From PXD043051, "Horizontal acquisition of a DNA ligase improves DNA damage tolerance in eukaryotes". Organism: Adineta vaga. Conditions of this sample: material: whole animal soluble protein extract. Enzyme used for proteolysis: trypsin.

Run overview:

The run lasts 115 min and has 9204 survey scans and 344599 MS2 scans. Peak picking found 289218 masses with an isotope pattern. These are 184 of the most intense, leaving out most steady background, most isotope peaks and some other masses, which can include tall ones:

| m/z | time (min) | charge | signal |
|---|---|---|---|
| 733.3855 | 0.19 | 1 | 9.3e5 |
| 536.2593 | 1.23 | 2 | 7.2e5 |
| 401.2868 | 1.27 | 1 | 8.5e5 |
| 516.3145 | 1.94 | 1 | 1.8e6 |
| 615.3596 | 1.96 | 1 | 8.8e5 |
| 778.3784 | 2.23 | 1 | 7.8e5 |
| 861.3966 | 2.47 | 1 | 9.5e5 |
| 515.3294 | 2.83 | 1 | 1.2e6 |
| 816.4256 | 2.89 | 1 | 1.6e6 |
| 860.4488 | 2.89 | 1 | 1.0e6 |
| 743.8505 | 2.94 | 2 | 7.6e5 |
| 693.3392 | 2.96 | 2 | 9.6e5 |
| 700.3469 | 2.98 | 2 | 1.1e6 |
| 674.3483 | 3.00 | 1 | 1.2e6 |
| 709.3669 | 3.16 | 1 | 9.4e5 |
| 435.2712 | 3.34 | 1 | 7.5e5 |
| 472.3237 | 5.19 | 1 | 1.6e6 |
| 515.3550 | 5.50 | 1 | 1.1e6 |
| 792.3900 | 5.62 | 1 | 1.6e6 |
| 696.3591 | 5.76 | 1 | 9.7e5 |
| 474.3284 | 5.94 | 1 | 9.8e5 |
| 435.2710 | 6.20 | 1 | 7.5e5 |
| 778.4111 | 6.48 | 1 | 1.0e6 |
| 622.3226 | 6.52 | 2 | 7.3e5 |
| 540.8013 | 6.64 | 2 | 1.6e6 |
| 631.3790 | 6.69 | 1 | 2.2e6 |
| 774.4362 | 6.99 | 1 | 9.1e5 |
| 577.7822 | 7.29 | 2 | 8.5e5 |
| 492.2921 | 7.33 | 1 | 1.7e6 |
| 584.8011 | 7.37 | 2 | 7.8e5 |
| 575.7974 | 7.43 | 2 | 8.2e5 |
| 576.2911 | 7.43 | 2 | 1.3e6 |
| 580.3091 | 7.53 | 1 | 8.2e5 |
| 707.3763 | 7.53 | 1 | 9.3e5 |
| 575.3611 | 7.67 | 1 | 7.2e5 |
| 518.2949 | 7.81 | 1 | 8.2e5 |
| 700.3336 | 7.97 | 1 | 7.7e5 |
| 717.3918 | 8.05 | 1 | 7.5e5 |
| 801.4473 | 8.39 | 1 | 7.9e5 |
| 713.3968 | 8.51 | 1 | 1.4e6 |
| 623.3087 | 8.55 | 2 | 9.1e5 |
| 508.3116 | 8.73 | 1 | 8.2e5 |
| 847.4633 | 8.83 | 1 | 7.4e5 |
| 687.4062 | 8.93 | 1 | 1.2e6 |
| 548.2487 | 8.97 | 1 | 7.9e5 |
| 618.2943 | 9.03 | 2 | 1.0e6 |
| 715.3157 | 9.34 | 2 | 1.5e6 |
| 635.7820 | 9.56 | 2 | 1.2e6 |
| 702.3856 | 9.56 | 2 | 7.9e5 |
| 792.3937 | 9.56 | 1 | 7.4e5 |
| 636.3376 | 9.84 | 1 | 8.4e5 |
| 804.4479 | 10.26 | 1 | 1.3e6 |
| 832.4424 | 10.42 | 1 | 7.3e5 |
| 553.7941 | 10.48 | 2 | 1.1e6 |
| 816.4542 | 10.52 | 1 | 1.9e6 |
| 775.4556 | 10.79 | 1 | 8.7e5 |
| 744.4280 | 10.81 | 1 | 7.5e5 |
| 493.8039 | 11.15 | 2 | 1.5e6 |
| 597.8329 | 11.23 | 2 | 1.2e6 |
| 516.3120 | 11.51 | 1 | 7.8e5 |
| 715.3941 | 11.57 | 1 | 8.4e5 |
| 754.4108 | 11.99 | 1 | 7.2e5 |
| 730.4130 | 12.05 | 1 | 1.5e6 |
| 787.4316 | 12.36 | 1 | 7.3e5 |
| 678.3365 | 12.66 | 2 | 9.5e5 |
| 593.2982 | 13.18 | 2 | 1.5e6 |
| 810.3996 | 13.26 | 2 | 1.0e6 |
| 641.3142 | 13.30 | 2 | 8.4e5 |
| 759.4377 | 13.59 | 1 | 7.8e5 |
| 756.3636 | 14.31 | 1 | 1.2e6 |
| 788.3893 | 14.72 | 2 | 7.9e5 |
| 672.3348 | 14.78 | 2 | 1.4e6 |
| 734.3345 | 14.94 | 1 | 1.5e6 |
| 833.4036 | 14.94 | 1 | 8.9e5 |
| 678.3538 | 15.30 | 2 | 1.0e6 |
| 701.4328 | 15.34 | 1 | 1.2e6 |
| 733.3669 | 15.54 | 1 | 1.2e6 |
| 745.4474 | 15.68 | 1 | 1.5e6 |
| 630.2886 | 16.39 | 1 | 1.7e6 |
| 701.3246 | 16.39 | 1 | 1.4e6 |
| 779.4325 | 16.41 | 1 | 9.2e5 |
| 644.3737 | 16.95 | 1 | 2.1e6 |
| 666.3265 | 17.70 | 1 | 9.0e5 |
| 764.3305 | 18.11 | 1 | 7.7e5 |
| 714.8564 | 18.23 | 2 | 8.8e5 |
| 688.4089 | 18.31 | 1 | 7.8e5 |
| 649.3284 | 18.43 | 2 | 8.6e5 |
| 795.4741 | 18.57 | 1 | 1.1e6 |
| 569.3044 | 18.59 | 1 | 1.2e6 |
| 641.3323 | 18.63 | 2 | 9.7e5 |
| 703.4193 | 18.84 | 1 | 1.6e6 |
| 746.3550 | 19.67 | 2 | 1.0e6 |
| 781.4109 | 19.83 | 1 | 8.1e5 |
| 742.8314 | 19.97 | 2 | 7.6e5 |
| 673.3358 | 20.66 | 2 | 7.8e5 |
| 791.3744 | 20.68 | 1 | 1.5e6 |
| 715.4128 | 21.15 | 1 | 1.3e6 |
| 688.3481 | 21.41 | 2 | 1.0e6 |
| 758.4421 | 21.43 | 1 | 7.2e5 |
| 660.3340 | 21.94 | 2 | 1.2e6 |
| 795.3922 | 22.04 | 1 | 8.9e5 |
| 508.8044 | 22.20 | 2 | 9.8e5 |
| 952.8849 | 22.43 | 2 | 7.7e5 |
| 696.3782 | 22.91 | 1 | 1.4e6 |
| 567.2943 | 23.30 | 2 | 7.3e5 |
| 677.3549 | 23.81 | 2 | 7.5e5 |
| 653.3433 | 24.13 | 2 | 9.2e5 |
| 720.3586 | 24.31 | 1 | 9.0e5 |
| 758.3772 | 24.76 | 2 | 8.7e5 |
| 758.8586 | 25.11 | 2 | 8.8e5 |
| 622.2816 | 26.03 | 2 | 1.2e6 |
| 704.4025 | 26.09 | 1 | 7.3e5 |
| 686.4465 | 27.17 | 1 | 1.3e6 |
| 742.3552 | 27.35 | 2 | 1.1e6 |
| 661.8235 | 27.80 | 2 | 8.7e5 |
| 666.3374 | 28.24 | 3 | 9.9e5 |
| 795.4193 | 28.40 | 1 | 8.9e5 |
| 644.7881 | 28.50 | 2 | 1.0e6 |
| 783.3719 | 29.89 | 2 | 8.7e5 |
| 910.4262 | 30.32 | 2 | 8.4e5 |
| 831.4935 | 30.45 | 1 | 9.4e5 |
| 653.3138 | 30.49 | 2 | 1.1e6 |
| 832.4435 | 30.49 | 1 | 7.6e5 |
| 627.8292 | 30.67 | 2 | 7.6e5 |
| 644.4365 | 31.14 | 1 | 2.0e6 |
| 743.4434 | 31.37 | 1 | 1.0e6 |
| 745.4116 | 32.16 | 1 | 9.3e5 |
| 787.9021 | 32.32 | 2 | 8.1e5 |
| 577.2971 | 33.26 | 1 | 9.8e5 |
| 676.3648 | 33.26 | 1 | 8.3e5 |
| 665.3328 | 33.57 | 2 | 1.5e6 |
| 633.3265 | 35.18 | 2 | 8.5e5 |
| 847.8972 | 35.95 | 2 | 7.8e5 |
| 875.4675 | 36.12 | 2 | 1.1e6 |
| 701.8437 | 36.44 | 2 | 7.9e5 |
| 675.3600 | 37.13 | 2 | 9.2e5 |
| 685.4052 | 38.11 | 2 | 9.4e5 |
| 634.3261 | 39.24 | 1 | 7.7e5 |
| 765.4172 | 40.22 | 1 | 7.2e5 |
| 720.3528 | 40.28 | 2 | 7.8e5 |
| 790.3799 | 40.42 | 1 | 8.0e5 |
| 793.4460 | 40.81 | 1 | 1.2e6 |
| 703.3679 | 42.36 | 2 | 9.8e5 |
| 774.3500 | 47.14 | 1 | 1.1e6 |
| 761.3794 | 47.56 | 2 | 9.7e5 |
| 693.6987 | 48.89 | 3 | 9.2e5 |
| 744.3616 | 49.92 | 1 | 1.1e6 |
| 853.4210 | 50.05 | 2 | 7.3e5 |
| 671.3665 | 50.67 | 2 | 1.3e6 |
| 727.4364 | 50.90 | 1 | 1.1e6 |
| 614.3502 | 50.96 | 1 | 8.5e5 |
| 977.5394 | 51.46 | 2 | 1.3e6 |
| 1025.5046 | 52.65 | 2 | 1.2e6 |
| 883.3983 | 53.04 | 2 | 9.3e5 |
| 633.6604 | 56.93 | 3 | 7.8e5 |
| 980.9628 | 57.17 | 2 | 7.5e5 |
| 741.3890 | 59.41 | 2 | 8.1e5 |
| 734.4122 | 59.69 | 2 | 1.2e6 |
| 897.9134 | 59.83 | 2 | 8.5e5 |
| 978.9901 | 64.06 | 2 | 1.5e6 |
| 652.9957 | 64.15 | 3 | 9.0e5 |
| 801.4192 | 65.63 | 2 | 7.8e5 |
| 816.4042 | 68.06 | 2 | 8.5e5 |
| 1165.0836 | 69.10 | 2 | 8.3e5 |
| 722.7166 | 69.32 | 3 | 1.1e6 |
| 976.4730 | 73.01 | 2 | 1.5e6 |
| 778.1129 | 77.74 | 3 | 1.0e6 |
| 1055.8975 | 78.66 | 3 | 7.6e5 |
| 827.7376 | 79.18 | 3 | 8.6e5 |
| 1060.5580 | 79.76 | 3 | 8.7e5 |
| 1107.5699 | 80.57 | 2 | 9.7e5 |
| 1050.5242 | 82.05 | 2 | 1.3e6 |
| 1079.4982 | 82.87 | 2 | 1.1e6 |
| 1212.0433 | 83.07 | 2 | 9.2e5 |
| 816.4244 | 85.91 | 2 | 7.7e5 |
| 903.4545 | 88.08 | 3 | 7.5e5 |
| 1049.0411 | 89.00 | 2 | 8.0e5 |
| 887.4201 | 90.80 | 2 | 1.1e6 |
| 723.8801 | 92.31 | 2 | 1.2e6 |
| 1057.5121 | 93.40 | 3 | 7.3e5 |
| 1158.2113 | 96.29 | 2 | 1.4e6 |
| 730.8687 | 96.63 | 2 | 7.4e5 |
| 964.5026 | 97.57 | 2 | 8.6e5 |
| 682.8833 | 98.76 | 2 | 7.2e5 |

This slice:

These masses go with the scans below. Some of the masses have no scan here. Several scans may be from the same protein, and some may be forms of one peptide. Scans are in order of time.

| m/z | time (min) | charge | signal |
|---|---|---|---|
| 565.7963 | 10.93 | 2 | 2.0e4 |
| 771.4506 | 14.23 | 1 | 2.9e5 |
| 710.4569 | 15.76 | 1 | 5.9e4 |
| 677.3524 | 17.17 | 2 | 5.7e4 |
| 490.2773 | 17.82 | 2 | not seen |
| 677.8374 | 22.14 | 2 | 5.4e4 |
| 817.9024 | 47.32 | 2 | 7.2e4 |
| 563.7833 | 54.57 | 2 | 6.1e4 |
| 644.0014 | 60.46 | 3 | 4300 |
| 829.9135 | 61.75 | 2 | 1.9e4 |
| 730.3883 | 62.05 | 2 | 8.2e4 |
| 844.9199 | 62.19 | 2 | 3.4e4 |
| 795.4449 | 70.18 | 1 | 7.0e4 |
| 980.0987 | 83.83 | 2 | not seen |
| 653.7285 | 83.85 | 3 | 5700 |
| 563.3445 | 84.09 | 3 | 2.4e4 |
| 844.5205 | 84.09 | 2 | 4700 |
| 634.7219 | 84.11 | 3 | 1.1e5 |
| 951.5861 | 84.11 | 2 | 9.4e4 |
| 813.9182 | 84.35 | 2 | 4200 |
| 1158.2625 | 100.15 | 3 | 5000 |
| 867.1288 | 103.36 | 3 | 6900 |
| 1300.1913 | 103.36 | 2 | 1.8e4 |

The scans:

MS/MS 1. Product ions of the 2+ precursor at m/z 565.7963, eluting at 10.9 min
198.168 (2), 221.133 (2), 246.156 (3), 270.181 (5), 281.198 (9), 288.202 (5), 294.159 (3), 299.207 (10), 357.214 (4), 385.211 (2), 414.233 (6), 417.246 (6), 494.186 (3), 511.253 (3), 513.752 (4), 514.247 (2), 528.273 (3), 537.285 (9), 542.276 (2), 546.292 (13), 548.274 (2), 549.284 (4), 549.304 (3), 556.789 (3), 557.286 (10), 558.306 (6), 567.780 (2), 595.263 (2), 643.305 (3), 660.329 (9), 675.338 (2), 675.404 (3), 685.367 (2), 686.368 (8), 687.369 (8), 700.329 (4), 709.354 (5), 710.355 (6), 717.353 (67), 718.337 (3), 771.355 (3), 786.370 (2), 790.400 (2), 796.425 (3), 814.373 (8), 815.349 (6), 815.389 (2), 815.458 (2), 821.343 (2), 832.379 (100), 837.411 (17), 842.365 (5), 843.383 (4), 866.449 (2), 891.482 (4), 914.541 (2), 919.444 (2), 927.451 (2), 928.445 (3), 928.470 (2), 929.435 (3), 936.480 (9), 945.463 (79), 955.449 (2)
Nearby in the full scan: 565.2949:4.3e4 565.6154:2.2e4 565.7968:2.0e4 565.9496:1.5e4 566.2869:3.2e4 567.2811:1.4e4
Proposed peptide: GKLDGNEELR [99%]
From: a variant or close relative of Isocitrate dehydrogenase [NADP] (OKA104_LOCUS21795, A0A815IEE1, Adineta steineri)
Ions assigned:
288.202,y2+
417.246,y3+
546.292,y4+
660.329,y5+
717.353,y6+
832.379,y7+
945.463,y8+
537.285,y9++
299.207,b3+
414.233,b4+
843.383,b8+
528.273,y4-H2O+
643.305,y5-NH3+
700.329,y6-NH3+
814.373,y7-H2O+
815.349,y7-NH3+
927.451,y8-H2O+
928.445,y8-NH3+
281.198,b3-H2O+
815.389,a8+
556.789,p-H2O++
557.286,p-NH3++
357.214,internal KLD

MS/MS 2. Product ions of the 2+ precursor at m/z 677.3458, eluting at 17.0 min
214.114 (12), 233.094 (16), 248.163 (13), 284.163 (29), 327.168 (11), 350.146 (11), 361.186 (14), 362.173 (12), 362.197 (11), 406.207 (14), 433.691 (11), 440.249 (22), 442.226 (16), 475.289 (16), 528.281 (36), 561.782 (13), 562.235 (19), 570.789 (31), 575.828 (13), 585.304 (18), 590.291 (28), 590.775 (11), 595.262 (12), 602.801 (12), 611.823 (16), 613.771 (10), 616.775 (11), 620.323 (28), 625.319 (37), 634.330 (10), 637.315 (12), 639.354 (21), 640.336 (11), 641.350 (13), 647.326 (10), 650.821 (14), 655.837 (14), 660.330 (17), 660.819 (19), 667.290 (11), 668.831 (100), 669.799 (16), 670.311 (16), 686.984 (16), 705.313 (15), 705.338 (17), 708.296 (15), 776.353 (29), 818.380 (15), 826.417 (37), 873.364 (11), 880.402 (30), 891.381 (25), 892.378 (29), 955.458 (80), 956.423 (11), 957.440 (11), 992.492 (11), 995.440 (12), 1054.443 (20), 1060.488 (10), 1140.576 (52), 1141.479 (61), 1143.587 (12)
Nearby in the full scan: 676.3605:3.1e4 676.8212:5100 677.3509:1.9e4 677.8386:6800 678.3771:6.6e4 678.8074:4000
Proposed peptide: NVK[Carbamidomethyl]EGMYLNTK [75%]; or none of these [25%]
From: a variant or close relative of Isocitrate dehydrogenase [NADP] (OKA104_LOCUS21795, A0A815IEE1, Adineta steineri), if the peptide is right
Ions assigned:
248.163,y2+
362.197,y3+
475.289,y4+
826.417,y7+
955.458,y8+
1140.576,y9+
570.789,y9++
620.323,y10++
528.281,b4+
585.304,b5+
992.492,b8+
561.782,y9-H2O++
668.831,p-NH3++

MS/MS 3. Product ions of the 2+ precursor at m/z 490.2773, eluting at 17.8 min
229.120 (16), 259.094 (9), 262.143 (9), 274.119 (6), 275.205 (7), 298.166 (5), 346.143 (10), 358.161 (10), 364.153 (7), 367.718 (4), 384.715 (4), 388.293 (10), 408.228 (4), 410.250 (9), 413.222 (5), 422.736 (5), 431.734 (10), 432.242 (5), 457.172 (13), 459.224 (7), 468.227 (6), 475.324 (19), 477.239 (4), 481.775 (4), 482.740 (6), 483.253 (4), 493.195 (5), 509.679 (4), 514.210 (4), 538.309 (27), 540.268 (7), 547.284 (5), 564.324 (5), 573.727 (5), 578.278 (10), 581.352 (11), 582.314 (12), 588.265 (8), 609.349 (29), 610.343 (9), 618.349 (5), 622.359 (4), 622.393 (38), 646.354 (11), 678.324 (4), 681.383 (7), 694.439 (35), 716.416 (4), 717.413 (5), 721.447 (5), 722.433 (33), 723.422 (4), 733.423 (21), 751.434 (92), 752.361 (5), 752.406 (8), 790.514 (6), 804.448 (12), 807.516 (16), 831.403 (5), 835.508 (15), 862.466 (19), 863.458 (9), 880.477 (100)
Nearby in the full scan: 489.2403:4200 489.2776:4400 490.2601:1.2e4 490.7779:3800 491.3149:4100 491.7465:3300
Proposed peptide: VEEFSLKK [99%]
From: a variant or close relative of Isocitrate dehydrogenase [NADP] (OKA104_LOCUS21795, A0A815IEE1, Adineta steineri)
Ions assigned:
275.205,y2+
388.293,y3+
475.324,y4+
622.393,y5+
751.434,y6+
880.477,y7+
229.120,b2+
358.161,b3+
733.423,y6-H2O+
862.466,y7-H2O+
863.458,y7-NH3+
431.734,y7-H2O++
259.094,internal EE
346.143,internal EFS-H2O
364.153,internal EFS
493.195,internal EEFS

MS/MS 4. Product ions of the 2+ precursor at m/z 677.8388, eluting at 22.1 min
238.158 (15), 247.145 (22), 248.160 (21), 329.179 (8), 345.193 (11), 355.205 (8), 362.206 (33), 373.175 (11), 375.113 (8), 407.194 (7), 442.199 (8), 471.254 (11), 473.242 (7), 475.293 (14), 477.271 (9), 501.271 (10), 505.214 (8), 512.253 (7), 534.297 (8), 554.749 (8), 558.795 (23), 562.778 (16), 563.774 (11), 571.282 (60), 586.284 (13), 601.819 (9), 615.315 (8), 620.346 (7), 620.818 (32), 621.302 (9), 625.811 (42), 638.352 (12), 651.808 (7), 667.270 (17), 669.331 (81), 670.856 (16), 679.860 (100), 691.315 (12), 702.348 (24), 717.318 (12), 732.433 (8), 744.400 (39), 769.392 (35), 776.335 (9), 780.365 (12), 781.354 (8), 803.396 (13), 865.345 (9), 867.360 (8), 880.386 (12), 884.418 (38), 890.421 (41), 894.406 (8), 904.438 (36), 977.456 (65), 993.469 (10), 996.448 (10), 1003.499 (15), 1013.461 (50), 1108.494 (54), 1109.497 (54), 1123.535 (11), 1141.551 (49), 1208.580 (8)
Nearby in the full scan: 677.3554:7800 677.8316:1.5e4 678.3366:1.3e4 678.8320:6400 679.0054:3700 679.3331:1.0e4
Proposed peptide: NVKEDMYLNTK [99%]
From: a variant or close relative of Isocitrate dehydrogenase [NADP] (OKA104_LOCUS21795, A0A815IEE1, Adineta steineri)
Ions assigned:
248.160,y2+
362.206,y3+
475.293,y4+
638.352,y5+
769.392,y6+
884.418,y7+
1013.461,y8+
1141.551,y9+
571.282,y9++
620.818,y10++
471.254,b4+
586.284,b5+
717.318,b6+
880.386,b7+
993.469,b8+
1208.580,b10+
620.346,y5-H2O+
996.448,y8-NH3+
1123.535,y9-H2O+
669.331,p-NH3++
329.179,internal LNT
373.175,internal KED

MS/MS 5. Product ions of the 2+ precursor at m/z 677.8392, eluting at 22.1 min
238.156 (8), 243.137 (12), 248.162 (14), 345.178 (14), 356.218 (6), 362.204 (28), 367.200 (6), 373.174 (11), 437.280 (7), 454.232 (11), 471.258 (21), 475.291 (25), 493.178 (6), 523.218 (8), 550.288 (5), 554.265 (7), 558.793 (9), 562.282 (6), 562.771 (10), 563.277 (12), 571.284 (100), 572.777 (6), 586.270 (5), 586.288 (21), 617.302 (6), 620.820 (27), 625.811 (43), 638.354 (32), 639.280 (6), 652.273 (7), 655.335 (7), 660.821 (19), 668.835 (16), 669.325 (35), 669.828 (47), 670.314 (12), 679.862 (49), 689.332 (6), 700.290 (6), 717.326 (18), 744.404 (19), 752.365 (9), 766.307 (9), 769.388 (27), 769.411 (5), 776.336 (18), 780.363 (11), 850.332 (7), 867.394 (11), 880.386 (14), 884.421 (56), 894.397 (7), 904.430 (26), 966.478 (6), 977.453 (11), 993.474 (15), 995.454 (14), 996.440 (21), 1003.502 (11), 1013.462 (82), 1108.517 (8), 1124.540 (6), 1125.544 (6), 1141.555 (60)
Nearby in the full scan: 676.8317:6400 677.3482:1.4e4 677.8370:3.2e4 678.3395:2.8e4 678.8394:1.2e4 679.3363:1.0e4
The same precursor as scan 4 and at about the same time. The peaks in common include scan 4's y4+, y5+, y6+, y7+, y8+, y9+, y9++ and y10++.
Proposed peptide: NVKEDMYLNTK [99%]
From: a variant or close relative of Isocitrate dehydrogenase [NADP] (OKA104_LOCUS21795, A0A815IEE1, Adineta steineri)
Ions assigned:
248.162,y2+
362.204,y3+
475.291,y4+
638.354,y5+
769.388,y6+
884.421,y7+
1013.462,y8+
1141.555,y9+
571.284,y9++
620.820,y10++
471.258,b4+
586.288,b5+
717.326,b6+
880.386,b7+
993.474,b8+
554.265,b9++
345.178,y3-NH3+
752.365,y6-NH3+
867.394,y7-NH3+
995.454,y8-H2O+
996.440,y8-NH3+
1124.540,y9-NH3+
562.282,y9-H2O++
562.771,y9-NH3++
454.232,b4-NH3+
689.332,a6+
668.835,p-H2O++
669.325,p-NH3++
373.174,internal KED
563.277,y9-NH3++ iso1
669.828,p-NH3++ iso1
1125.544,y9-NH3+ iso1

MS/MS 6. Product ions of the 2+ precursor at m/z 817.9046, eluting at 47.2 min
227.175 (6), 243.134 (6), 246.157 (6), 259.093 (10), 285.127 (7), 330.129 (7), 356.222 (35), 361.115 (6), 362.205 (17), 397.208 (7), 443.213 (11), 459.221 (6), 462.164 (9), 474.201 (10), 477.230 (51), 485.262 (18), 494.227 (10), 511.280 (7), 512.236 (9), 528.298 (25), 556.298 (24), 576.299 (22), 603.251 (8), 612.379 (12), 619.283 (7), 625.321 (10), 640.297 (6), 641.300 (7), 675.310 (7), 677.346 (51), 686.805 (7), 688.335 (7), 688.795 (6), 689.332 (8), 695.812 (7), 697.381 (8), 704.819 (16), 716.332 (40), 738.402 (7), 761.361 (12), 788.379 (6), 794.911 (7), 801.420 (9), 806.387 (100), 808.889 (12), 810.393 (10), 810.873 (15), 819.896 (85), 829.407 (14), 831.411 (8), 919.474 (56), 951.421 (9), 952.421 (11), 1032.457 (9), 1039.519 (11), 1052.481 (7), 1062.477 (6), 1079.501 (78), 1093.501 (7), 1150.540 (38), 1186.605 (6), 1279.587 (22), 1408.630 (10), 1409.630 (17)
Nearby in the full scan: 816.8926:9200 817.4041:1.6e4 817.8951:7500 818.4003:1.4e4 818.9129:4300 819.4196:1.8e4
Proposed peptide: LLEEAC[Carbamidomethyl]IETVDSQK [99%]
From: a variant or close relative of Isocitrate dehydrogenase [NADP] (OKA104_LOCUS21795, A0A815IEE1, Adineta steineri)
Ions assigned:
362.205,y3+
477.230,y4+
576.299,y5+
677.346,y6+
806.387,y7+
919.474,y8+
1079.501,y9+
1150.540,y10+
1279.587,y11+
640.297,y11++
1408.630,y12+
704.819,y12++
761.361,y13++
227.175,b2+
356.222,b3+
485.262,b4+
556.298,b5+
716.332,b6+
829.407,b7+
459.221,y4-H2O+
788.379,y7-H2O+
1062.477,y9-NH3+
695.812,y12-H2O++
688.335,a6+
801.420,a7+
808.889,p-H2O++
243.134,internal LE
259.093,internal EE
330.129,internal EEA
361.115,internal EAC[Carbamidomethyl]
443.213,internal LEEA
474.201,internal EAC[Carbamidomethyl]I
1409.630,y12+ iso1

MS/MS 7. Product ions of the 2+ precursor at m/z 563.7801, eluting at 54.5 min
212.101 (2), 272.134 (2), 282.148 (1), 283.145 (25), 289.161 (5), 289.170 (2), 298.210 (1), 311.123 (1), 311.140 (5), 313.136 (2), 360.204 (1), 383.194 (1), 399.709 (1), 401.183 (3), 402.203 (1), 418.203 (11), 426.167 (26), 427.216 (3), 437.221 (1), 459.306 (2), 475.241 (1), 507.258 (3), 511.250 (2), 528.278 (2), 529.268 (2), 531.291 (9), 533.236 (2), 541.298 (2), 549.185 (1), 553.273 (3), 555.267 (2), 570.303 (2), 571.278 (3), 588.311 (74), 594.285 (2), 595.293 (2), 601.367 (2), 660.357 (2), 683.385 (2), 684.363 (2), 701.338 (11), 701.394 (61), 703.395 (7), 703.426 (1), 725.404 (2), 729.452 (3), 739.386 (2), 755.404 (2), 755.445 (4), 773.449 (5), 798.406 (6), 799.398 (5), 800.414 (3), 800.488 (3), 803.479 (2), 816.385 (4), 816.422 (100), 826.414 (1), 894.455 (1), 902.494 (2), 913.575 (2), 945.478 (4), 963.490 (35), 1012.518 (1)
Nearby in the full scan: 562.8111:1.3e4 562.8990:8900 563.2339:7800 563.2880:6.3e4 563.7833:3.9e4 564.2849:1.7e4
Proposed peptide: YFDLGLENR [99%]
From: a variant or close relative of Isocitrate dehydrogenase [NADP] (OKA104_LOCUS21795, A0A815IEE1, Adineta steineri)
Ions assigned:
289.161,y2+
418.203,y3+
531.291,y4+
588.311,y5+
701.394,y6+
816.422,y7+
963.490,y8+
311.140,b2+
426.167,b3+
272.134,y2-NH3+
401.183,y3-NH3+
570.303,y5-H2O+
683.385,y6-H2O+
684.363,y6-NH3+
798.406,y7-H2O+
799.398,y7-NH3+
399.709,y7-H2O++
945.478,y8-H2O+
283.145,a2+
555.267,p-NH3++

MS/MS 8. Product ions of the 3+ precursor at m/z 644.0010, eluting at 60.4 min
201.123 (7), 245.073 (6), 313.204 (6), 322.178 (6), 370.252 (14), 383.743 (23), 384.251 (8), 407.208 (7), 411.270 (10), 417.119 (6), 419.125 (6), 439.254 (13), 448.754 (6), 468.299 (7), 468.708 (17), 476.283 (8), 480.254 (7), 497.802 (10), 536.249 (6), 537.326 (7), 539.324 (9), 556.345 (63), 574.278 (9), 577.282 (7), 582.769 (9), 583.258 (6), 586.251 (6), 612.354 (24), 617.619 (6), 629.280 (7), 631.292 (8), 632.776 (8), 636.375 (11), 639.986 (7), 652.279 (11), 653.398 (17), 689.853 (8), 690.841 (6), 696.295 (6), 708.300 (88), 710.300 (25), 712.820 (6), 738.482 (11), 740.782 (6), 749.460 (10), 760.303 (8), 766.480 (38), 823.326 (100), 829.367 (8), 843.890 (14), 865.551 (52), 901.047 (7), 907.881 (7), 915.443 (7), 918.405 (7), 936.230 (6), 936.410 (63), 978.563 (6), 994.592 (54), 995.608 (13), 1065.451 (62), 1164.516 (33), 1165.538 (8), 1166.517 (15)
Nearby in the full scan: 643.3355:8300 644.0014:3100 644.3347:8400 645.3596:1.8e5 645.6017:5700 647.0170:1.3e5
Proposed peptide: unidentified

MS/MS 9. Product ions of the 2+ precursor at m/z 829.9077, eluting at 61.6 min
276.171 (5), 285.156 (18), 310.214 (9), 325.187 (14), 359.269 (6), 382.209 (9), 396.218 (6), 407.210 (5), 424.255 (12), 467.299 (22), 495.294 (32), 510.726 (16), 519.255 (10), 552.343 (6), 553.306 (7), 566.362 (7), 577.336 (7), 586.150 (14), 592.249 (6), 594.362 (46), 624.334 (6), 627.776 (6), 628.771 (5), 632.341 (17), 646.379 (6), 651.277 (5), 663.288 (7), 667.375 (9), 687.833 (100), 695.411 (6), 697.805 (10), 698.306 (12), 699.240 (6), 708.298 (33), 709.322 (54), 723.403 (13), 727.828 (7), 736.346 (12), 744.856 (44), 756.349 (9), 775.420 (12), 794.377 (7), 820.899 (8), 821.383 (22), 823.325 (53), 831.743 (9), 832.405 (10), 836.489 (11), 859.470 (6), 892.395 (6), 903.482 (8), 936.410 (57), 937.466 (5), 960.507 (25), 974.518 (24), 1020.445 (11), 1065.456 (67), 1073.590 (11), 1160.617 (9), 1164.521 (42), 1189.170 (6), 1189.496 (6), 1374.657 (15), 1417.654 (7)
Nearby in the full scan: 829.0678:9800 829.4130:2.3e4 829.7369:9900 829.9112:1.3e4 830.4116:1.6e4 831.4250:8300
Proposed peptide: VANPIVELDGDEMTR [99%]
From: a variant or close relative of Isocitrate dehydrogenase [NADP] (OKA104_LOCUS21795, A0A815IEE1, Adineta steineri)
Ions assigned:
407.210,y3+
651.277,y5+
708.298,y6+
823.325,y7+
936.410,y8+
1065.456,y9+
1164.521,y10+
1374.657,y12+
687.833,y12++
744.856,y13++
285.156,b3+
382.209,b4+
495.294,b5+
594.362,b6+
723.403,b7+
836.489,b8+
736.346,y13-NH3++
577.336,b6-NH3+
467.299,a5+
695.411,a7+
820.899,p-H2O++
310.214,internal PIV
325.187,internal NPI
424.255,internal NPIV
552.343,internal PIVEL

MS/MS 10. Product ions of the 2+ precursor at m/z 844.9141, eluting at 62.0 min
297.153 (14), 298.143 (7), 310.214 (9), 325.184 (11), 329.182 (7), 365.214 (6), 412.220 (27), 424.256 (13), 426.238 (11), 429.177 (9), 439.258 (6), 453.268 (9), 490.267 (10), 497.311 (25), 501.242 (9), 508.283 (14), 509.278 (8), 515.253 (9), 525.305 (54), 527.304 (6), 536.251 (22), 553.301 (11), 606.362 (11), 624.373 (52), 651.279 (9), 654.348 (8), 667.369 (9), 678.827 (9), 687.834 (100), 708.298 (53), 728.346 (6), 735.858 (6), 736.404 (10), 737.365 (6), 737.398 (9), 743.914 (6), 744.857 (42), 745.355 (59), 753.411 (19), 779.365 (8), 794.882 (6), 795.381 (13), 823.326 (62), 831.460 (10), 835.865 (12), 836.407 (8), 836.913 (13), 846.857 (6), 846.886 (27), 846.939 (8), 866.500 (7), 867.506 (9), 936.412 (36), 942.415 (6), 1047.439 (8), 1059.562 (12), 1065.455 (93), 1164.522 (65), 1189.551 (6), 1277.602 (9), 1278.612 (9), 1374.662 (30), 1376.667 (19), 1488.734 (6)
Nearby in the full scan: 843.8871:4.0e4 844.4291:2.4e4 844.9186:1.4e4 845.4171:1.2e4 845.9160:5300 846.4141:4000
Proposed peptide: unidentified

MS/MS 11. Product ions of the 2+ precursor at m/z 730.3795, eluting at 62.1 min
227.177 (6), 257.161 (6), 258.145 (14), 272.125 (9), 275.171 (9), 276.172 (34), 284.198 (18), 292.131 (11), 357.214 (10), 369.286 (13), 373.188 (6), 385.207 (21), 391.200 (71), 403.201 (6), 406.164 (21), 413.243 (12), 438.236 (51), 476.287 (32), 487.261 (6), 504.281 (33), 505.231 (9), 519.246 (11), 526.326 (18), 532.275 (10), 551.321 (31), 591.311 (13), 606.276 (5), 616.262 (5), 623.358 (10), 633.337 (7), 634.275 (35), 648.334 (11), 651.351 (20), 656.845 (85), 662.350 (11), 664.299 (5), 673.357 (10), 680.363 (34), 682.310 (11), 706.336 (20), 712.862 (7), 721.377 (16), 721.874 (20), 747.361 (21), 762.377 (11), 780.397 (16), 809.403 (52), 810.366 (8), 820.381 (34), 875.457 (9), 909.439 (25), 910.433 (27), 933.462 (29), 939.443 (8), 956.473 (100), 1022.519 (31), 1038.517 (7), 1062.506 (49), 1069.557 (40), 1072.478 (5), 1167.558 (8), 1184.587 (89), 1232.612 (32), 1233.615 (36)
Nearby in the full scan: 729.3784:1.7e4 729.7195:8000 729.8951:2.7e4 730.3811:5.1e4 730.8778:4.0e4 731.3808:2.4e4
Proposed peptide: FKDIFEEIYQK [99%]
From: a variant or close relative of Isocitrate dehydrogenase [NADP] (OKA104_LOCUS21795, A0A815IEE1, Adineta steineri)
Ions assigned:
275.171,y2+
438.236,y3+
551.321,y4+
680.363,y5+
809.403,y6+
956.473,y7+
1069.557,y8+
1184.587,y9+
656.845,y10++
276.172,b2+
391.200,b3+
504.281,b4+
651.351,b5+
780.397,b6+
909.439,b7+
1022.519,b8+
257.161,y2-H2O+
258.145,y2-NH3+
662.350,y5-H2O+
939.443,y7-NH3+
648.334,y10-NH3++
373.188,b3-H2O+
487.261,b4-NH3+
633.337,b5-H2O+
762.377,b6-H2O+
476.287,a4+
623.358,a5+
721.377,p-H2O++
721.874,p-NH3++
292.131,internal YQ
357.214,internal KDI
406.164,internal FEE
505.231,internal DIFE
519.246,internal IFEE

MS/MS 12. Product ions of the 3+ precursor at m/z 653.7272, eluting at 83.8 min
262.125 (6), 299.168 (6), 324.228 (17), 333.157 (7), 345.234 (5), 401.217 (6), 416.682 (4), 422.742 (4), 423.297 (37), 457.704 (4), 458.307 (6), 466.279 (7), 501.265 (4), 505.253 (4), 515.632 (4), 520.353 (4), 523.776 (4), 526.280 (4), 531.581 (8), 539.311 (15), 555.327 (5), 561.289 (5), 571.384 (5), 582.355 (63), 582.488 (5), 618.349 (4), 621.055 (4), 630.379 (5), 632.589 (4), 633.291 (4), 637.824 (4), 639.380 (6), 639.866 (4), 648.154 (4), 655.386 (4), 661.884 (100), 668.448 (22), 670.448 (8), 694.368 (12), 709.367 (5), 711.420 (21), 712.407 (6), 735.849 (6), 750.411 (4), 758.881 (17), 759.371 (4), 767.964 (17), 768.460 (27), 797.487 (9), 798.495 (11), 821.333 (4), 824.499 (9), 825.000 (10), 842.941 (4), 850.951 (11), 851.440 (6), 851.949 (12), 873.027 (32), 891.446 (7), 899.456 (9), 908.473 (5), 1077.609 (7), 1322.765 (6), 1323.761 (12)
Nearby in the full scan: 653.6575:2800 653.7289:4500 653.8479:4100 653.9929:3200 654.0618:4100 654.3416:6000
Proposed peptide: TIPLLVPGWK[Carbamidomethyl]EPIIIGR [70%]; or none of these [30%]
From: a variant or close relative of Isocitrate dehydrogenase [NADP] (OKA104_LOCUS21795, A0A815IEE1, Adineta steineri), if the peptide is right
Ions assigned:
458.307,y4+
571.384,y5+
668.448,y6+
797.487,y7+
1322.765,y11+
661.884,y11++
711.420,y12++
767.964,y13++
824.499,y14++
873.027,y15++
582.355,y15+++
520.353,b5-H2O+
324.228,internal IPL
423.297,internal PLLV
526.280,internal PGWK[Carbamidomethyl]
768.460,y13++ iso1
825.000,y14++ iso1

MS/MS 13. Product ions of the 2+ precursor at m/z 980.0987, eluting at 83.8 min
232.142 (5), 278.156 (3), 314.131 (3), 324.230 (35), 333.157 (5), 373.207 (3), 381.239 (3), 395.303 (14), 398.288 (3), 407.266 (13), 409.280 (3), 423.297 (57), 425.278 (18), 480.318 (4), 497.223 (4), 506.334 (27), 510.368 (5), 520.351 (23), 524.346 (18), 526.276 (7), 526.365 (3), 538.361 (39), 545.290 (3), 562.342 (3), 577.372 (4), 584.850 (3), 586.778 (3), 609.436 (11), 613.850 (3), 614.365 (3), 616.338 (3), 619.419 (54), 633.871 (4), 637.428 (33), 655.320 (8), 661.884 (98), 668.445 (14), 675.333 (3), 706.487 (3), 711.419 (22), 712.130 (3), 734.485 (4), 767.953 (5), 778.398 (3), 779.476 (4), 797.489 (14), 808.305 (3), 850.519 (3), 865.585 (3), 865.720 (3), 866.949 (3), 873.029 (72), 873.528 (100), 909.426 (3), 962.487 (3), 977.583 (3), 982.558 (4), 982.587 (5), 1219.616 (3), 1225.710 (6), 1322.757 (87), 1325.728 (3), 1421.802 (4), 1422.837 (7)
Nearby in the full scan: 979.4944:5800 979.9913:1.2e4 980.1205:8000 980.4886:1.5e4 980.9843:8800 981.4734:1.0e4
Proposed peptide: TIPLLVPGWK[Carbamidomethyl]EPIIIGR [75%]; or none of these [25%]
From: a variant or close relative of Isocitrate dehydrogenase [NADP] (OKA104_LOCUS21795, A0A815IEE1, Adineta steineri), if the peptide is right
Ions assigned:
232.142,y2+
668.445,y6+
797.489,y7+
584.850,y9++
1225.710,y10+
1322.757,y11+
661.884,y11++
711.419,y12++
767.953,y13++
873.029,y15++
425.278,b4+
538.361,b5+
637.428,b6+
734.485,b7+
977.583,b9+
779.476,y7-H2O+
407.266,b4-H2O+
520.351,b5-H2O+
619.419,b6-H2O+
510.368,a5+
609.436,a6+
706.487,a7+
324.230,internal IPL
423.297,internal PLLV
526.276,internal PGWK[Carbamidomethyl]
577.372,internal PLLVPG
655.320,internal PGWK[Carbamidomethyl]E
873.528,y15++ iso1

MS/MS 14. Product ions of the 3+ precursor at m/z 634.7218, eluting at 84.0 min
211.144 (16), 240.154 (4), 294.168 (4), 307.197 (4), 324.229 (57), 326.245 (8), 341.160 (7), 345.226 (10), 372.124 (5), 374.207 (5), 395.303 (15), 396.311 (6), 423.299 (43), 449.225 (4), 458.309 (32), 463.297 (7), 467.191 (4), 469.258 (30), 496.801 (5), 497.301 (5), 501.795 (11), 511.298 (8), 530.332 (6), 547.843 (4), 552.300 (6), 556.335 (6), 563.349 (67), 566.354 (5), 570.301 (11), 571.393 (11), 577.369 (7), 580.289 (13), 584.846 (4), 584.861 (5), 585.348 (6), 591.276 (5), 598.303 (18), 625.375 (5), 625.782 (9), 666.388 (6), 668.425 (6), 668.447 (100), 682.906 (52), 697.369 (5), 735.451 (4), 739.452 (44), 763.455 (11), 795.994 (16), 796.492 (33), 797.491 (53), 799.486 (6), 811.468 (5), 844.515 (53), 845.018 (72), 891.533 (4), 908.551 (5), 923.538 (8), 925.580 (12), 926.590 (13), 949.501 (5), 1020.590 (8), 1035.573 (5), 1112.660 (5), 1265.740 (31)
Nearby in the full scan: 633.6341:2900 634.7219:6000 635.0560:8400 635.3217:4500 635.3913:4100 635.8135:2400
Proposed peptide: TIPLLVPGWKEPIIIGR [99%]
From: a variant or close relative of Isocitrate dehydrogenase [NADP] (OKA104_LOCUS21795, A0A815IEE1, Adineta steineri)
Ions assigned:
345.226,y3+
458.309,y4+
571.393,y5+
668.447,y6+
797.491,y7+
925.580,y8+
463.297,y8++
556.335,y9++
584.846,y10++
1265.740,y11+
682.906,y12++
739.452,y13++
795.994,y14++
844.515,y15++
563.349,y15+++
666.388,b12++
908.551,y8-NH3+
211.144,internal IP
324.229,internal IPL
326.245,internal LLV
341.160,internal PGW
423.299,internal PLLV
469.258,internal PGWK
577.369,internal PLLVPG
598.303,internal PGWKE
845.018,y15++ iso1
926.590,y8+ iso1

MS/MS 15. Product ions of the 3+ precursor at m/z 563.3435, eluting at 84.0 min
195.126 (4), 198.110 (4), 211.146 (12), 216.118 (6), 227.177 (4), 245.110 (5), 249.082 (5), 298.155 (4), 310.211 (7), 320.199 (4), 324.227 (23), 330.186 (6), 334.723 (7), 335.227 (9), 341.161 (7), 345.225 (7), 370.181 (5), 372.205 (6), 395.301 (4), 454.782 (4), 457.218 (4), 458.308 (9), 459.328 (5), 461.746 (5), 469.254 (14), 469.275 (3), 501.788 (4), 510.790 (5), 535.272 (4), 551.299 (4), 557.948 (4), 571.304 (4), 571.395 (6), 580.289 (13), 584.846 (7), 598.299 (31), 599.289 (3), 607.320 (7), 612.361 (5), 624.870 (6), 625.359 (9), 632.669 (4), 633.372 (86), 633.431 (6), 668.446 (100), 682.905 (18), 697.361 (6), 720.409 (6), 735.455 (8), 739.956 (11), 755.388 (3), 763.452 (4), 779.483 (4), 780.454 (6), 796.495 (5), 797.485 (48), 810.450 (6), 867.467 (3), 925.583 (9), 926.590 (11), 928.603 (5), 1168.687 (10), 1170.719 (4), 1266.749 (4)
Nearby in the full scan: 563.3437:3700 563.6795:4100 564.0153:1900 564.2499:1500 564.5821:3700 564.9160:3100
Compared with scan 14, the neutral mass is about 214.13 Da lighter. The two peak together, so the shorter may have broken off the longer in the ion source. The peaks in common include scan 14's y3+, y4+, y5+, y6+, y7+, y8+, y10++ and y12++.
Proposed peptide: PLLVPGWKEPIIIGR [99%]
From: a variant or close relative of Isocitrate dehydrogenase [NADP] (OKA104_LOCUS21795, A0A815IEE1, Adineta steineri)
Ions assigned:
345.225,y3+
458.308,y4+
571.395,y5+
668.446,y6+
334.723,y6++
797.485,y7+
925.583,y8+
1168.687,y10+
584.846,y10++
633.372,y11++
682.905,y12++
211.146,b2+
324.227,b3+
763.452,b7+
510.790,b9++
779.483,y7-H2O+
780.454,y7-NH3+
454.782,y8-NH3++
501.788,b9-H2O++
735.455,a7+
227.177,internal LL
310.211,internal LVP
341.161,internal PGW
372.205,internal GWK
469.254,internal PGWK
598.299,internal PGWKE

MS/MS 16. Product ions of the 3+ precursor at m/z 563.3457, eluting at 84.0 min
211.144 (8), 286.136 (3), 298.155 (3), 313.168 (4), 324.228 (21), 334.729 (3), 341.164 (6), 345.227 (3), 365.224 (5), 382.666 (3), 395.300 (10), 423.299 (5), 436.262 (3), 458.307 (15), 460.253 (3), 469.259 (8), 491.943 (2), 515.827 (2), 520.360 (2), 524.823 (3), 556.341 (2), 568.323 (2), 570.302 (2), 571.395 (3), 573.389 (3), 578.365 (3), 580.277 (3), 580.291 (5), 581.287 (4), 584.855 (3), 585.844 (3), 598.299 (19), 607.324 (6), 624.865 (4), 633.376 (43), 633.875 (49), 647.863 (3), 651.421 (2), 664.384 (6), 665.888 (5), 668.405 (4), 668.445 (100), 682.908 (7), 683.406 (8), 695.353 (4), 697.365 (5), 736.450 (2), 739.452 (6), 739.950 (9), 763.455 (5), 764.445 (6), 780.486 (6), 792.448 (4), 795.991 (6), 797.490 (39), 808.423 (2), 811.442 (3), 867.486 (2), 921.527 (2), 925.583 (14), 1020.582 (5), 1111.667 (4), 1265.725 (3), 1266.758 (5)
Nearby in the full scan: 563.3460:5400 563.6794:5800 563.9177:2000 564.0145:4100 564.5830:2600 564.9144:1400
The same precursor as scan 15 and at about the same time. The peaks in common include that scan's y5+, y6+, y6++, y7+, y8+, y10++, y11++ and y12++.
Proposed peptide: PLLVPGWKEPIIIGR [99%]
From: a variant or close relative of Isocitrate dehydrogenase [NADP] (OKA104_LOCUS21795, A0A815IEE1, Adineta steineri)
Ions assigned:
345.227,y3+
458.307,y4+
571.395,y5+
668.445,y6+
334.729,y6++
797.490,y7+
925.583,y8+
1111.667,y9+
556.341,y9++
584.855,y10++
1265.725,y11+
633.376,y11++
682.908,y12++
739.452,y13++
795.991,y14++
211.144,b2+
324.228,b3+
423.299,b4+
763.455,b7+
1020.582,b9+
651.421,y6-NH3+
624.865,y11-NH3++
395.300,a4+
341.164,internal PGW
469.259,internal PGWK
598.299,internal PGWKE
695.353,internal PGWKEP
633.875,y11++ iso1
683.406,y12++ iso1
739.950,y13++ iso1

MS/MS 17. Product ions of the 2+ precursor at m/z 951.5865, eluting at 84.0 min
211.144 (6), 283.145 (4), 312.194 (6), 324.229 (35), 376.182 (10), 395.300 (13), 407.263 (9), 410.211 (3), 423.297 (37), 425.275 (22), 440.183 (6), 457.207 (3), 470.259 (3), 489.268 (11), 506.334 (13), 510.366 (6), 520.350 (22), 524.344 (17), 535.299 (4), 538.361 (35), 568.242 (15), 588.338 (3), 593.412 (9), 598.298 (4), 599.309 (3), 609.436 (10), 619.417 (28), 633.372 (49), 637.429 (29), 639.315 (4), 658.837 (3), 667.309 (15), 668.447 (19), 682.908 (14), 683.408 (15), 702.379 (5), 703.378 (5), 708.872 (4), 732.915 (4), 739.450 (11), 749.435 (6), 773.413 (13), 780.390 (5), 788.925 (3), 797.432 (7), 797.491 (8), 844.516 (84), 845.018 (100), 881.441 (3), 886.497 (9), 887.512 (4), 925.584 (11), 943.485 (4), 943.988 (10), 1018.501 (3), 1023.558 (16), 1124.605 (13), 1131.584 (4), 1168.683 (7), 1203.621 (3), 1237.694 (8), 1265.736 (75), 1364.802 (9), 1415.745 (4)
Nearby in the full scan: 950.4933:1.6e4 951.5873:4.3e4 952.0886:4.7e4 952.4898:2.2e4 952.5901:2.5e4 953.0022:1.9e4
Same neutral mass as scan 14, in a different charge state and at about the same time. Recurring here: scan 14's y6+, y7+, y8+, y11+, y12++, y13++ and y15++.
Proposed peptide: TIPLLVPGWKEPIIIGR [99%]
From: a variant or close relative of Isocitrate dehydrogenase [NADP] (OKA104_LOCUS21795, A0A815IEE1, Adineta steineri)
Ions assigned:
668.447,y6+
797.491,y7+
925.584,y8+
1168.683,y10+
1265.736,y11+
633.372,y11++
1364.802,y12+
682.908,y12++
739.450,y13++
844.516,y15++
312.194,b3+
425.275,b4+
538.361,b5+
637.429,b6+
407.263,b4-H2O+
520.350,b5-H2O+
619.417,b6-H2O+
510.366,a5+
609.436,a6+
211.144,internal IP
324.229,internal IPL
423.297,internal PLLV
598.298,internal PGWKE
683.408,y12++ iso1
845.018,y15++ iso1

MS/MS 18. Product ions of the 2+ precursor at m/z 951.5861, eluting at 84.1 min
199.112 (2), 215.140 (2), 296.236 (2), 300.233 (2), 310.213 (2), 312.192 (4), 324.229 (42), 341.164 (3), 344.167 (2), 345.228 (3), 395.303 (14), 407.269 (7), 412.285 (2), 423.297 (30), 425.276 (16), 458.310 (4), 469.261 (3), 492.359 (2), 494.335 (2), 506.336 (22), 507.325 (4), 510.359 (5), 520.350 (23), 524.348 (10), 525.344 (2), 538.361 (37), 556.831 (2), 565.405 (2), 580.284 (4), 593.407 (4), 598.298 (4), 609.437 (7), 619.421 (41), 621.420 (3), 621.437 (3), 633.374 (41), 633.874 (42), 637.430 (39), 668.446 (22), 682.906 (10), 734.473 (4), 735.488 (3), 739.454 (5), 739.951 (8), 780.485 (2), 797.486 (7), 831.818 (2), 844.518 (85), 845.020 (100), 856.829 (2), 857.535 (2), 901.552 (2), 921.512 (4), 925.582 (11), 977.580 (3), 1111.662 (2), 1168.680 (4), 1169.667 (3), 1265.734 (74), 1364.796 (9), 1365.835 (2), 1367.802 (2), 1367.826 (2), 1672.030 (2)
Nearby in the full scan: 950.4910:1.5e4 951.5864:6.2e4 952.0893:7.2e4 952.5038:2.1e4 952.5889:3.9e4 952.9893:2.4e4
The same precursor as scan 17 and at about the same time. The peaks in common include that scan's y8+, y10+, y11+, y11++, y12+, y12++, y13++ and y15++.
Proposed peptide: TIPLLVPGWKEPIIIGR [99%]
From: a variant or close relative of Isocitrate dehydrogenase [NADP] (OKA104_LOCUS21795, A0A815IEE1, Adineta steineri)
Ions assigned:
345.228,y3+
458.310,y4+
668.446,y6+
797.486,y7+
925.582,y8+
1111.662,y9+
1168.680,y10+
1265.734,y11+
633.374,y11++
1364.796,y12+
682.906,y12++
739.454,y13++
844.518,y15++
215.140,b2+
312.192,b3+
425.276,b4+
538.361,b5+
637.430,b6+
734.473,b7+
977.580,b9+
407.269,b4-H2O+
520.350,b5-H2O+
619.421,b6-H2O+
609.437,a6+
310.213,internal LVP
324.229,internal IPL
341.164,internal PGW
423.297,internal PLLV
494.335,internal PIIIG
598.298,internal PGWKE
633.874,y11++ iso1
739.951,y13++ iso1
845.020,y15++ iso1

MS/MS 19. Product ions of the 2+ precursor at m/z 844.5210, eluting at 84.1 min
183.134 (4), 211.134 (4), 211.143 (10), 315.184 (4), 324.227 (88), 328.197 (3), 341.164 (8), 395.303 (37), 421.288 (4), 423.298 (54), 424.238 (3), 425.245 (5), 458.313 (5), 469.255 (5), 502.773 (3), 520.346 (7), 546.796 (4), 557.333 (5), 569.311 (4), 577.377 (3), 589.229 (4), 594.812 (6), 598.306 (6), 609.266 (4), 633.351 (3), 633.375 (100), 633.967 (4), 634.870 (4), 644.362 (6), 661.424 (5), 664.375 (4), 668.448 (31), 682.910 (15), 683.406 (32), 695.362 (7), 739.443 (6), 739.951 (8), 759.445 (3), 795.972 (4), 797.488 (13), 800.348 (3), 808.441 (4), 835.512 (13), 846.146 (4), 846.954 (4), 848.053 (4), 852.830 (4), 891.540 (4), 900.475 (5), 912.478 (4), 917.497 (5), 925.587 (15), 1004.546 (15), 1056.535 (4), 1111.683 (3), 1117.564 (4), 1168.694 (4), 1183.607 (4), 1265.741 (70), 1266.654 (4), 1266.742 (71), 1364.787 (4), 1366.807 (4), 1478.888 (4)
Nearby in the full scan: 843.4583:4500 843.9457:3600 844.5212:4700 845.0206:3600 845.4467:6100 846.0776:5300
Same neutral mass as scan 16, in a different charge state and at about the same time. Shared peaks include scan 16's y6+, y7+, y8+, y9+, y11+, y11++, y12++ and y13++.
Proposed peptide: PLLVPGWKEPIIIGR [99%]
From: a variant or close relative of Isocitrate dehydrogenase [NADP] (OKA104_LOCUS21795, A0A815IEE1, Adineta steineri)
Ions assigned:
458.313,y4+
668.448,y6+
797.488,y7+
925.587,y8+
1111.683,y9+
1168.694,y10+
1265.741,y11+
633.375,y11++
1364.787,y12+
682.910,y12++
739.443,y13++
211.143,b2+
324.227,b3+
423.298,b4+
520.346,b5+
577.377,b6+
891.540,b8+
328.197,y3-NH3+
395.303,a4+
835.512,p-H2O++
315.184,internal WK
341.164,internal PGW
469.255,internal PGWK
739.951,y13++ iso1
1266.742,y11+ iso1

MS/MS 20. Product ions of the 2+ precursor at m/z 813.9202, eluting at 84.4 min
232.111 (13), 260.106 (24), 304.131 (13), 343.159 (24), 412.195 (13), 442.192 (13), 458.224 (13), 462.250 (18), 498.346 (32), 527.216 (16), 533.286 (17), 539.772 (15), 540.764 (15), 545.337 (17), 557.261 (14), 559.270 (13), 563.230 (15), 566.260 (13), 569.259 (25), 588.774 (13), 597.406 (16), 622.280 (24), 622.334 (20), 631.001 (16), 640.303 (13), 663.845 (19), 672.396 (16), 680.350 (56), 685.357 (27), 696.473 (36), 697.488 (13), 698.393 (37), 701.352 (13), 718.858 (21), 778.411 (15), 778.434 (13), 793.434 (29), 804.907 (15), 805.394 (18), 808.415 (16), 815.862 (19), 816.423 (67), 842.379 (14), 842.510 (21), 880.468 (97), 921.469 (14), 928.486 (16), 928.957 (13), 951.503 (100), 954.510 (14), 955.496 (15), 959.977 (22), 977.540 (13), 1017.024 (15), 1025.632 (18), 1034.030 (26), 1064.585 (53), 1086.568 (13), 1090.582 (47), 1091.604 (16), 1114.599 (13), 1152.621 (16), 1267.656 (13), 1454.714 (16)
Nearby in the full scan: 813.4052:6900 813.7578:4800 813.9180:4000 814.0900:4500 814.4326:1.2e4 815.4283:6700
Proposed peptide: ATSTNSIASIFAWTR selected as M+1 [65%]; or ATSTN[Deamidated]SIASIFAWTR [15%]; or none of these [20%]
Either deamidation, or the instrument picked a heavier isotope.
From: a variant or close relative of Isocitrate dehydrogenase [NADP] (OKA104_LOCUS21795, A0A815IEE1, Adineta steineri)
Ions assigned for the first candidate:
462.250,y3+
533.286,y4+
680.350,y5+
793.434,y6+
880.468,y7+
951.503,y8+
1064.585,y9+
718.858,y13-NH3++
343.159,b4-H2O+
804.907,p-NH3++

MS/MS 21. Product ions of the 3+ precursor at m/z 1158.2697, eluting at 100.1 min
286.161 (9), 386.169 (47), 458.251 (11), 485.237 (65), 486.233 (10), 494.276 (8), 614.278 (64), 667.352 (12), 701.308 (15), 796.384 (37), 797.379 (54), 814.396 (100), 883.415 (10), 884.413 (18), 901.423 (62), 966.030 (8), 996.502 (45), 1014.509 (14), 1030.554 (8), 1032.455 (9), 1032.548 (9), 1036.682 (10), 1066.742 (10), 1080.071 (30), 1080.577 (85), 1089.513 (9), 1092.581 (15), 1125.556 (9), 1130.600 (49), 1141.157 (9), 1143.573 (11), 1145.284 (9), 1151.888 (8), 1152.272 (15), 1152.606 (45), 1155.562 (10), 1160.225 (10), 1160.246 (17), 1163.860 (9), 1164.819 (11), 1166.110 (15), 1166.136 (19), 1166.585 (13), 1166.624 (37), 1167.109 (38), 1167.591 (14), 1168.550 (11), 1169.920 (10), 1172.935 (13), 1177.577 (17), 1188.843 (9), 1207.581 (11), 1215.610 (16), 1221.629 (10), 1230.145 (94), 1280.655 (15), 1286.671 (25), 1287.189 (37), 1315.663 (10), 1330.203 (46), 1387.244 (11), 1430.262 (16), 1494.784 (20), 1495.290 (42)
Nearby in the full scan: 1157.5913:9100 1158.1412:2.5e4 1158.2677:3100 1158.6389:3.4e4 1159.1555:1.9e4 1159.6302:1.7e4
Proposed peptide: AENAVESLSLQATPMGLLLSWLGAKPTEESTTK [90%]
From: PRA1 family protein (XAT740_LOCUS31440, A0A815H6H0, Adineta ricciae)
Ions assigned:
966.030,y18++
1080.071,y20++
1130.600,y21++
1166.110,y22++
1230.145,y23++
1286.671,y24++
1330.203,y25++
1430.262,y27++
1494.784,y28++
386.169,b4+
485.237,b5+
614.278,b6+
701.308,b7+
814.396,b8+
901.423,b9+
1014.509,b10+
1221.629,y23-NH3++
796.384,b8-H2O+
797.379,b8-NH3+
883.415,b9-H2O+
884.413,b9-NH3+
996.502,b10-H2O+
1125.556,b11-NH3+
1152.272,p-H2O+++
1152.606,p-NH3+++
1495.290,y28++ iso1

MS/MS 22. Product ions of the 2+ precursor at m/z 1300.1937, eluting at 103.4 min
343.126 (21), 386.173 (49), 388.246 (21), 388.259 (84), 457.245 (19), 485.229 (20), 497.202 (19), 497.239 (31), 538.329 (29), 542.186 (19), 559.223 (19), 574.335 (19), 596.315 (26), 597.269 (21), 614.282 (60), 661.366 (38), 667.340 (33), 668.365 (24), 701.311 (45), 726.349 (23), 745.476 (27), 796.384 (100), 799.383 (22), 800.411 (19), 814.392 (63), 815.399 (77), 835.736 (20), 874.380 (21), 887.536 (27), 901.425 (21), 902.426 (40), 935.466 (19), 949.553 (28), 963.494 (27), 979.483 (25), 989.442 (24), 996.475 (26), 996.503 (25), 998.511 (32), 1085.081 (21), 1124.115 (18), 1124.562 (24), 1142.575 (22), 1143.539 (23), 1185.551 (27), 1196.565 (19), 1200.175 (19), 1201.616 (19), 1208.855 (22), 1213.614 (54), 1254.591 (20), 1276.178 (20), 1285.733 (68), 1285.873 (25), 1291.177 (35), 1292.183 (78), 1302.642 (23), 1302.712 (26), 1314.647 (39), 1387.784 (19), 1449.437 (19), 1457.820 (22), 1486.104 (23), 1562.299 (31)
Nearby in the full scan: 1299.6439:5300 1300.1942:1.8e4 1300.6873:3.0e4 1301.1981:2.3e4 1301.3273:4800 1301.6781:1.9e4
Against scan 21, the neutral mass is about 873.41 Da lighter. The peaks in common include that scan's b4+, b5+, b6+, b7+, b8+ and b9+.
Proposed peptide: AENAVESLSLQATPMGLLLSWLGAK [99%]
From: PRA1 family protein (XAT740_LOCUS31440, A0A815H6H0, Adineta ricciae)
Ions assigned:
388.259,y4+
574.335,y5+
661.366,y6+
887.536,y8+
1285.733,y12+
1457.820,y14+
1200.175,y23++
386.173,b4+
485.229,b5+
614.282,b6+
701.311,b7+
814.392,b8+
901.425,b9+
1142.575,b11+
1213.614,b12+
1314.647,b13+
796.384,b8-H2O+
996.503,b10-H2O+
1124.562,b11-H2O+
1196.565,b12-NH3+
1291.177,p-H2O++

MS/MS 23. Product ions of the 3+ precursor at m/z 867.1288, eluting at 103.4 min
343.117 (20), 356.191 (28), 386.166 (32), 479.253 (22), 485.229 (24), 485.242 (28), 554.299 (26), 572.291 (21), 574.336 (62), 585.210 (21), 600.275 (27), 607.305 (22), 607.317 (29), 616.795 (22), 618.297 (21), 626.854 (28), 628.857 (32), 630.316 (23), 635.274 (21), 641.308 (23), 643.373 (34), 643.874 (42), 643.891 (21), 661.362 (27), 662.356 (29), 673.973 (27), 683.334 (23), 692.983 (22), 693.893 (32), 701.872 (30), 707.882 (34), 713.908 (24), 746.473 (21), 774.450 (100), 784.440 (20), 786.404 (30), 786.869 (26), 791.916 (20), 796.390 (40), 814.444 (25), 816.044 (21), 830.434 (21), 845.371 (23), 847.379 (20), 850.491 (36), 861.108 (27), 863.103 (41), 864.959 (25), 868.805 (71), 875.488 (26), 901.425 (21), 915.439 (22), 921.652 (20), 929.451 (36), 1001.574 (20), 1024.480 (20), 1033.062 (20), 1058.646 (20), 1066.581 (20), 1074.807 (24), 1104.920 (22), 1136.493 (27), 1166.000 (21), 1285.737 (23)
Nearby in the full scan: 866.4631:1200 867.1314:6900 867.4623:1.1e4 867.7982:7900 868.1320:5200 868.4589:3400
Same neutral mass as scan 22, at another charge and at about the same time. The peaks in common include scan 22's b4+, b5+, b9+, y5+, y6+ and y12+.
Proposed peptide: AENAVESLSLQATPMGLLLSWLGAK [90%]
From: PRA1 family protein (XAT740_LOCUS31440, A0A815H6H0, Adineta ricciae)
Ions assigned:
574.336,y5+
661.362,y6+
774.450,y7+
1285.737,y12+
643.373,y12++
693.893,y13++
386.166,b4+
485.229,b5+
901.425,b9+
784.440,y15-H2O++
796.390,b8-H2O+
643.874,y12++ iso1

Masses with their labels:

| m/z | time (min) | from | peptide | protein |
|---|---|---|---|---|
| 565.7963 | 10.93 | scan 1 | GKLDGNEELR | a variant or close relative of Isocitrate dehydrogenase [NADP] (A0A815IEE1) |
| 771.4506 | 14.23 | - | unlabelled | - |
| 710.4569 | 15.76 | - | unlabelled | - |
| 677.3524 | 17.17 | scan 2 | NVK[Carbamidomethyl]EGMYLNTK (uncertain) | a variant or close relative of Isocitrate dehydrogenase [NADP] (A0A815IEE1), if the peptide is right |
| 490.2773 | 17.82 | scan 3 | VEEFSLKK | a variant or close relative of Isocitrate dehydrogenase [NADP] (A0A815IEE1) |
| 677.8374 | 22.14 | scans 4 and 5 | NVKEDMYLNTK | a variant or close relative of Isocitrate dehydrogenase [NADP] (A0A815IEE1) |
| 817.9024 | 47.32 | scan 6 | LLEEAC[Carbamidomethyl]IETVDSQK | a variant or close relative of Isocitrate dehydrogenase [NADP] (A0A815IEE1) |
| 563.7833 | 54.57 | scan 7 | YFDLGLENR | a variant or close relative of Isocitrate dehydrogenase [NADP] (A0A815IEE1) |
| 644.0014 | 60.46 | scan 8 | unlabelled | - |
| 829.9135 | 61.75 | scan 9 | VANPIVELDGDEMTR | a variant or close relative of Isocitrate dehydrogenase [NADP] (A0A815IEE1) |
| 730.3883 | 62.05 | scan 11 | FKDIFEEIYQK | a variant or close relative of Isocitrate dehydrogenase [NADP] (A0A815IEE1) |
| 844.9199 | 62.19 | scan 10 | unlabelled | - |
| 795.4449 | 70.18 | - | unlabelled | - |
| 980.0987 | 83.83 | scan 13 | TIPLLVPGWK[Carbamidomethyl]EPIIIGR (uncertain) | a variant or close relative of Isocitrate dehydrogenase [NADP] (A0A815IEE1), if the peptide is right |
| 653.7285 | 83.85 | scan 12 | TIPLLVPGWK[Carbamidomethyl]EPIIIGR (uncertain) | a variant or close relative of Isocitrate dehydrogenase [NADP] (A0A815IEE1), if the peptide is right |
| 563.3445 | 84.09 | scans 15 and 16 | PLLVPGWKEPIIIGR | a variant or close relative of Isocitrate dehydrogenase [NADP] (A0A815IEE1) |
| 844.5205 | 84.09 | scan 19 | PLLVPGWKEPIIIGR | a variant or close relative of Isocitrate dehydrogenase [NADP] (A0A815IEE1) |
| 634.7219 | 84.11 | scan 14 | TIPLLVPGWKEPIIIGR | a variant or close relative of Isocitrate dehydrogenase [NADP] (A0A815IEE1) |
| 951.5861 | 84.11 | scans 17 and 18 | TIPLLVPGWKEPIIIGR | a variant or close relative of Isocitrate dehydrogenase [NADP] (A0A815IEE1) |
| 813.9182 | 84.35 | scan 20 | ATSTNSIASIFAWTR selected as M+1 (uncertain) | a variant or close relative of Isocitrate dehydrogenase [NADP] (A0A815IEE1) |
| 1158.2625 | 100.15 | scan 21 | AENAVESLSLQATPMGLLLSWLGAKPTEESTTK | PRA1 family protein (A0A815H6H0) |
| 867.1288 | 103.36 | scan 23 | AENAVESLSLQATPMGLLLSWLGAK | PRA1 family protein (A0A815H6H0) |
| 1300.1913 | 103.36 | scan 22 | AENAVESLSLQATPMGLLLSWLGAK | PRA1 family protein (A0A815H6H0) |

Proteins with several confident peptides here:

- Scans 1, 3, 4, 5, 6, 7, 9, 11, 14, 15, 16, 17, 18, 19 and 20: 10 peptides of Isocitrate dehydrogenase [NADP] (OKA104_LOCUS21795, A0A815IEE1, Adineta steineri) or of its close relatives. Scans 2, 12 and 13 may belong here too.
- Scans 21, 22 and 23: 2 peptides of PRA1 family protein (XAT740_LOCUS31440, A0A815H6H0, Adineta ricciae). These scans cover residues 357-389 of its 391 residues.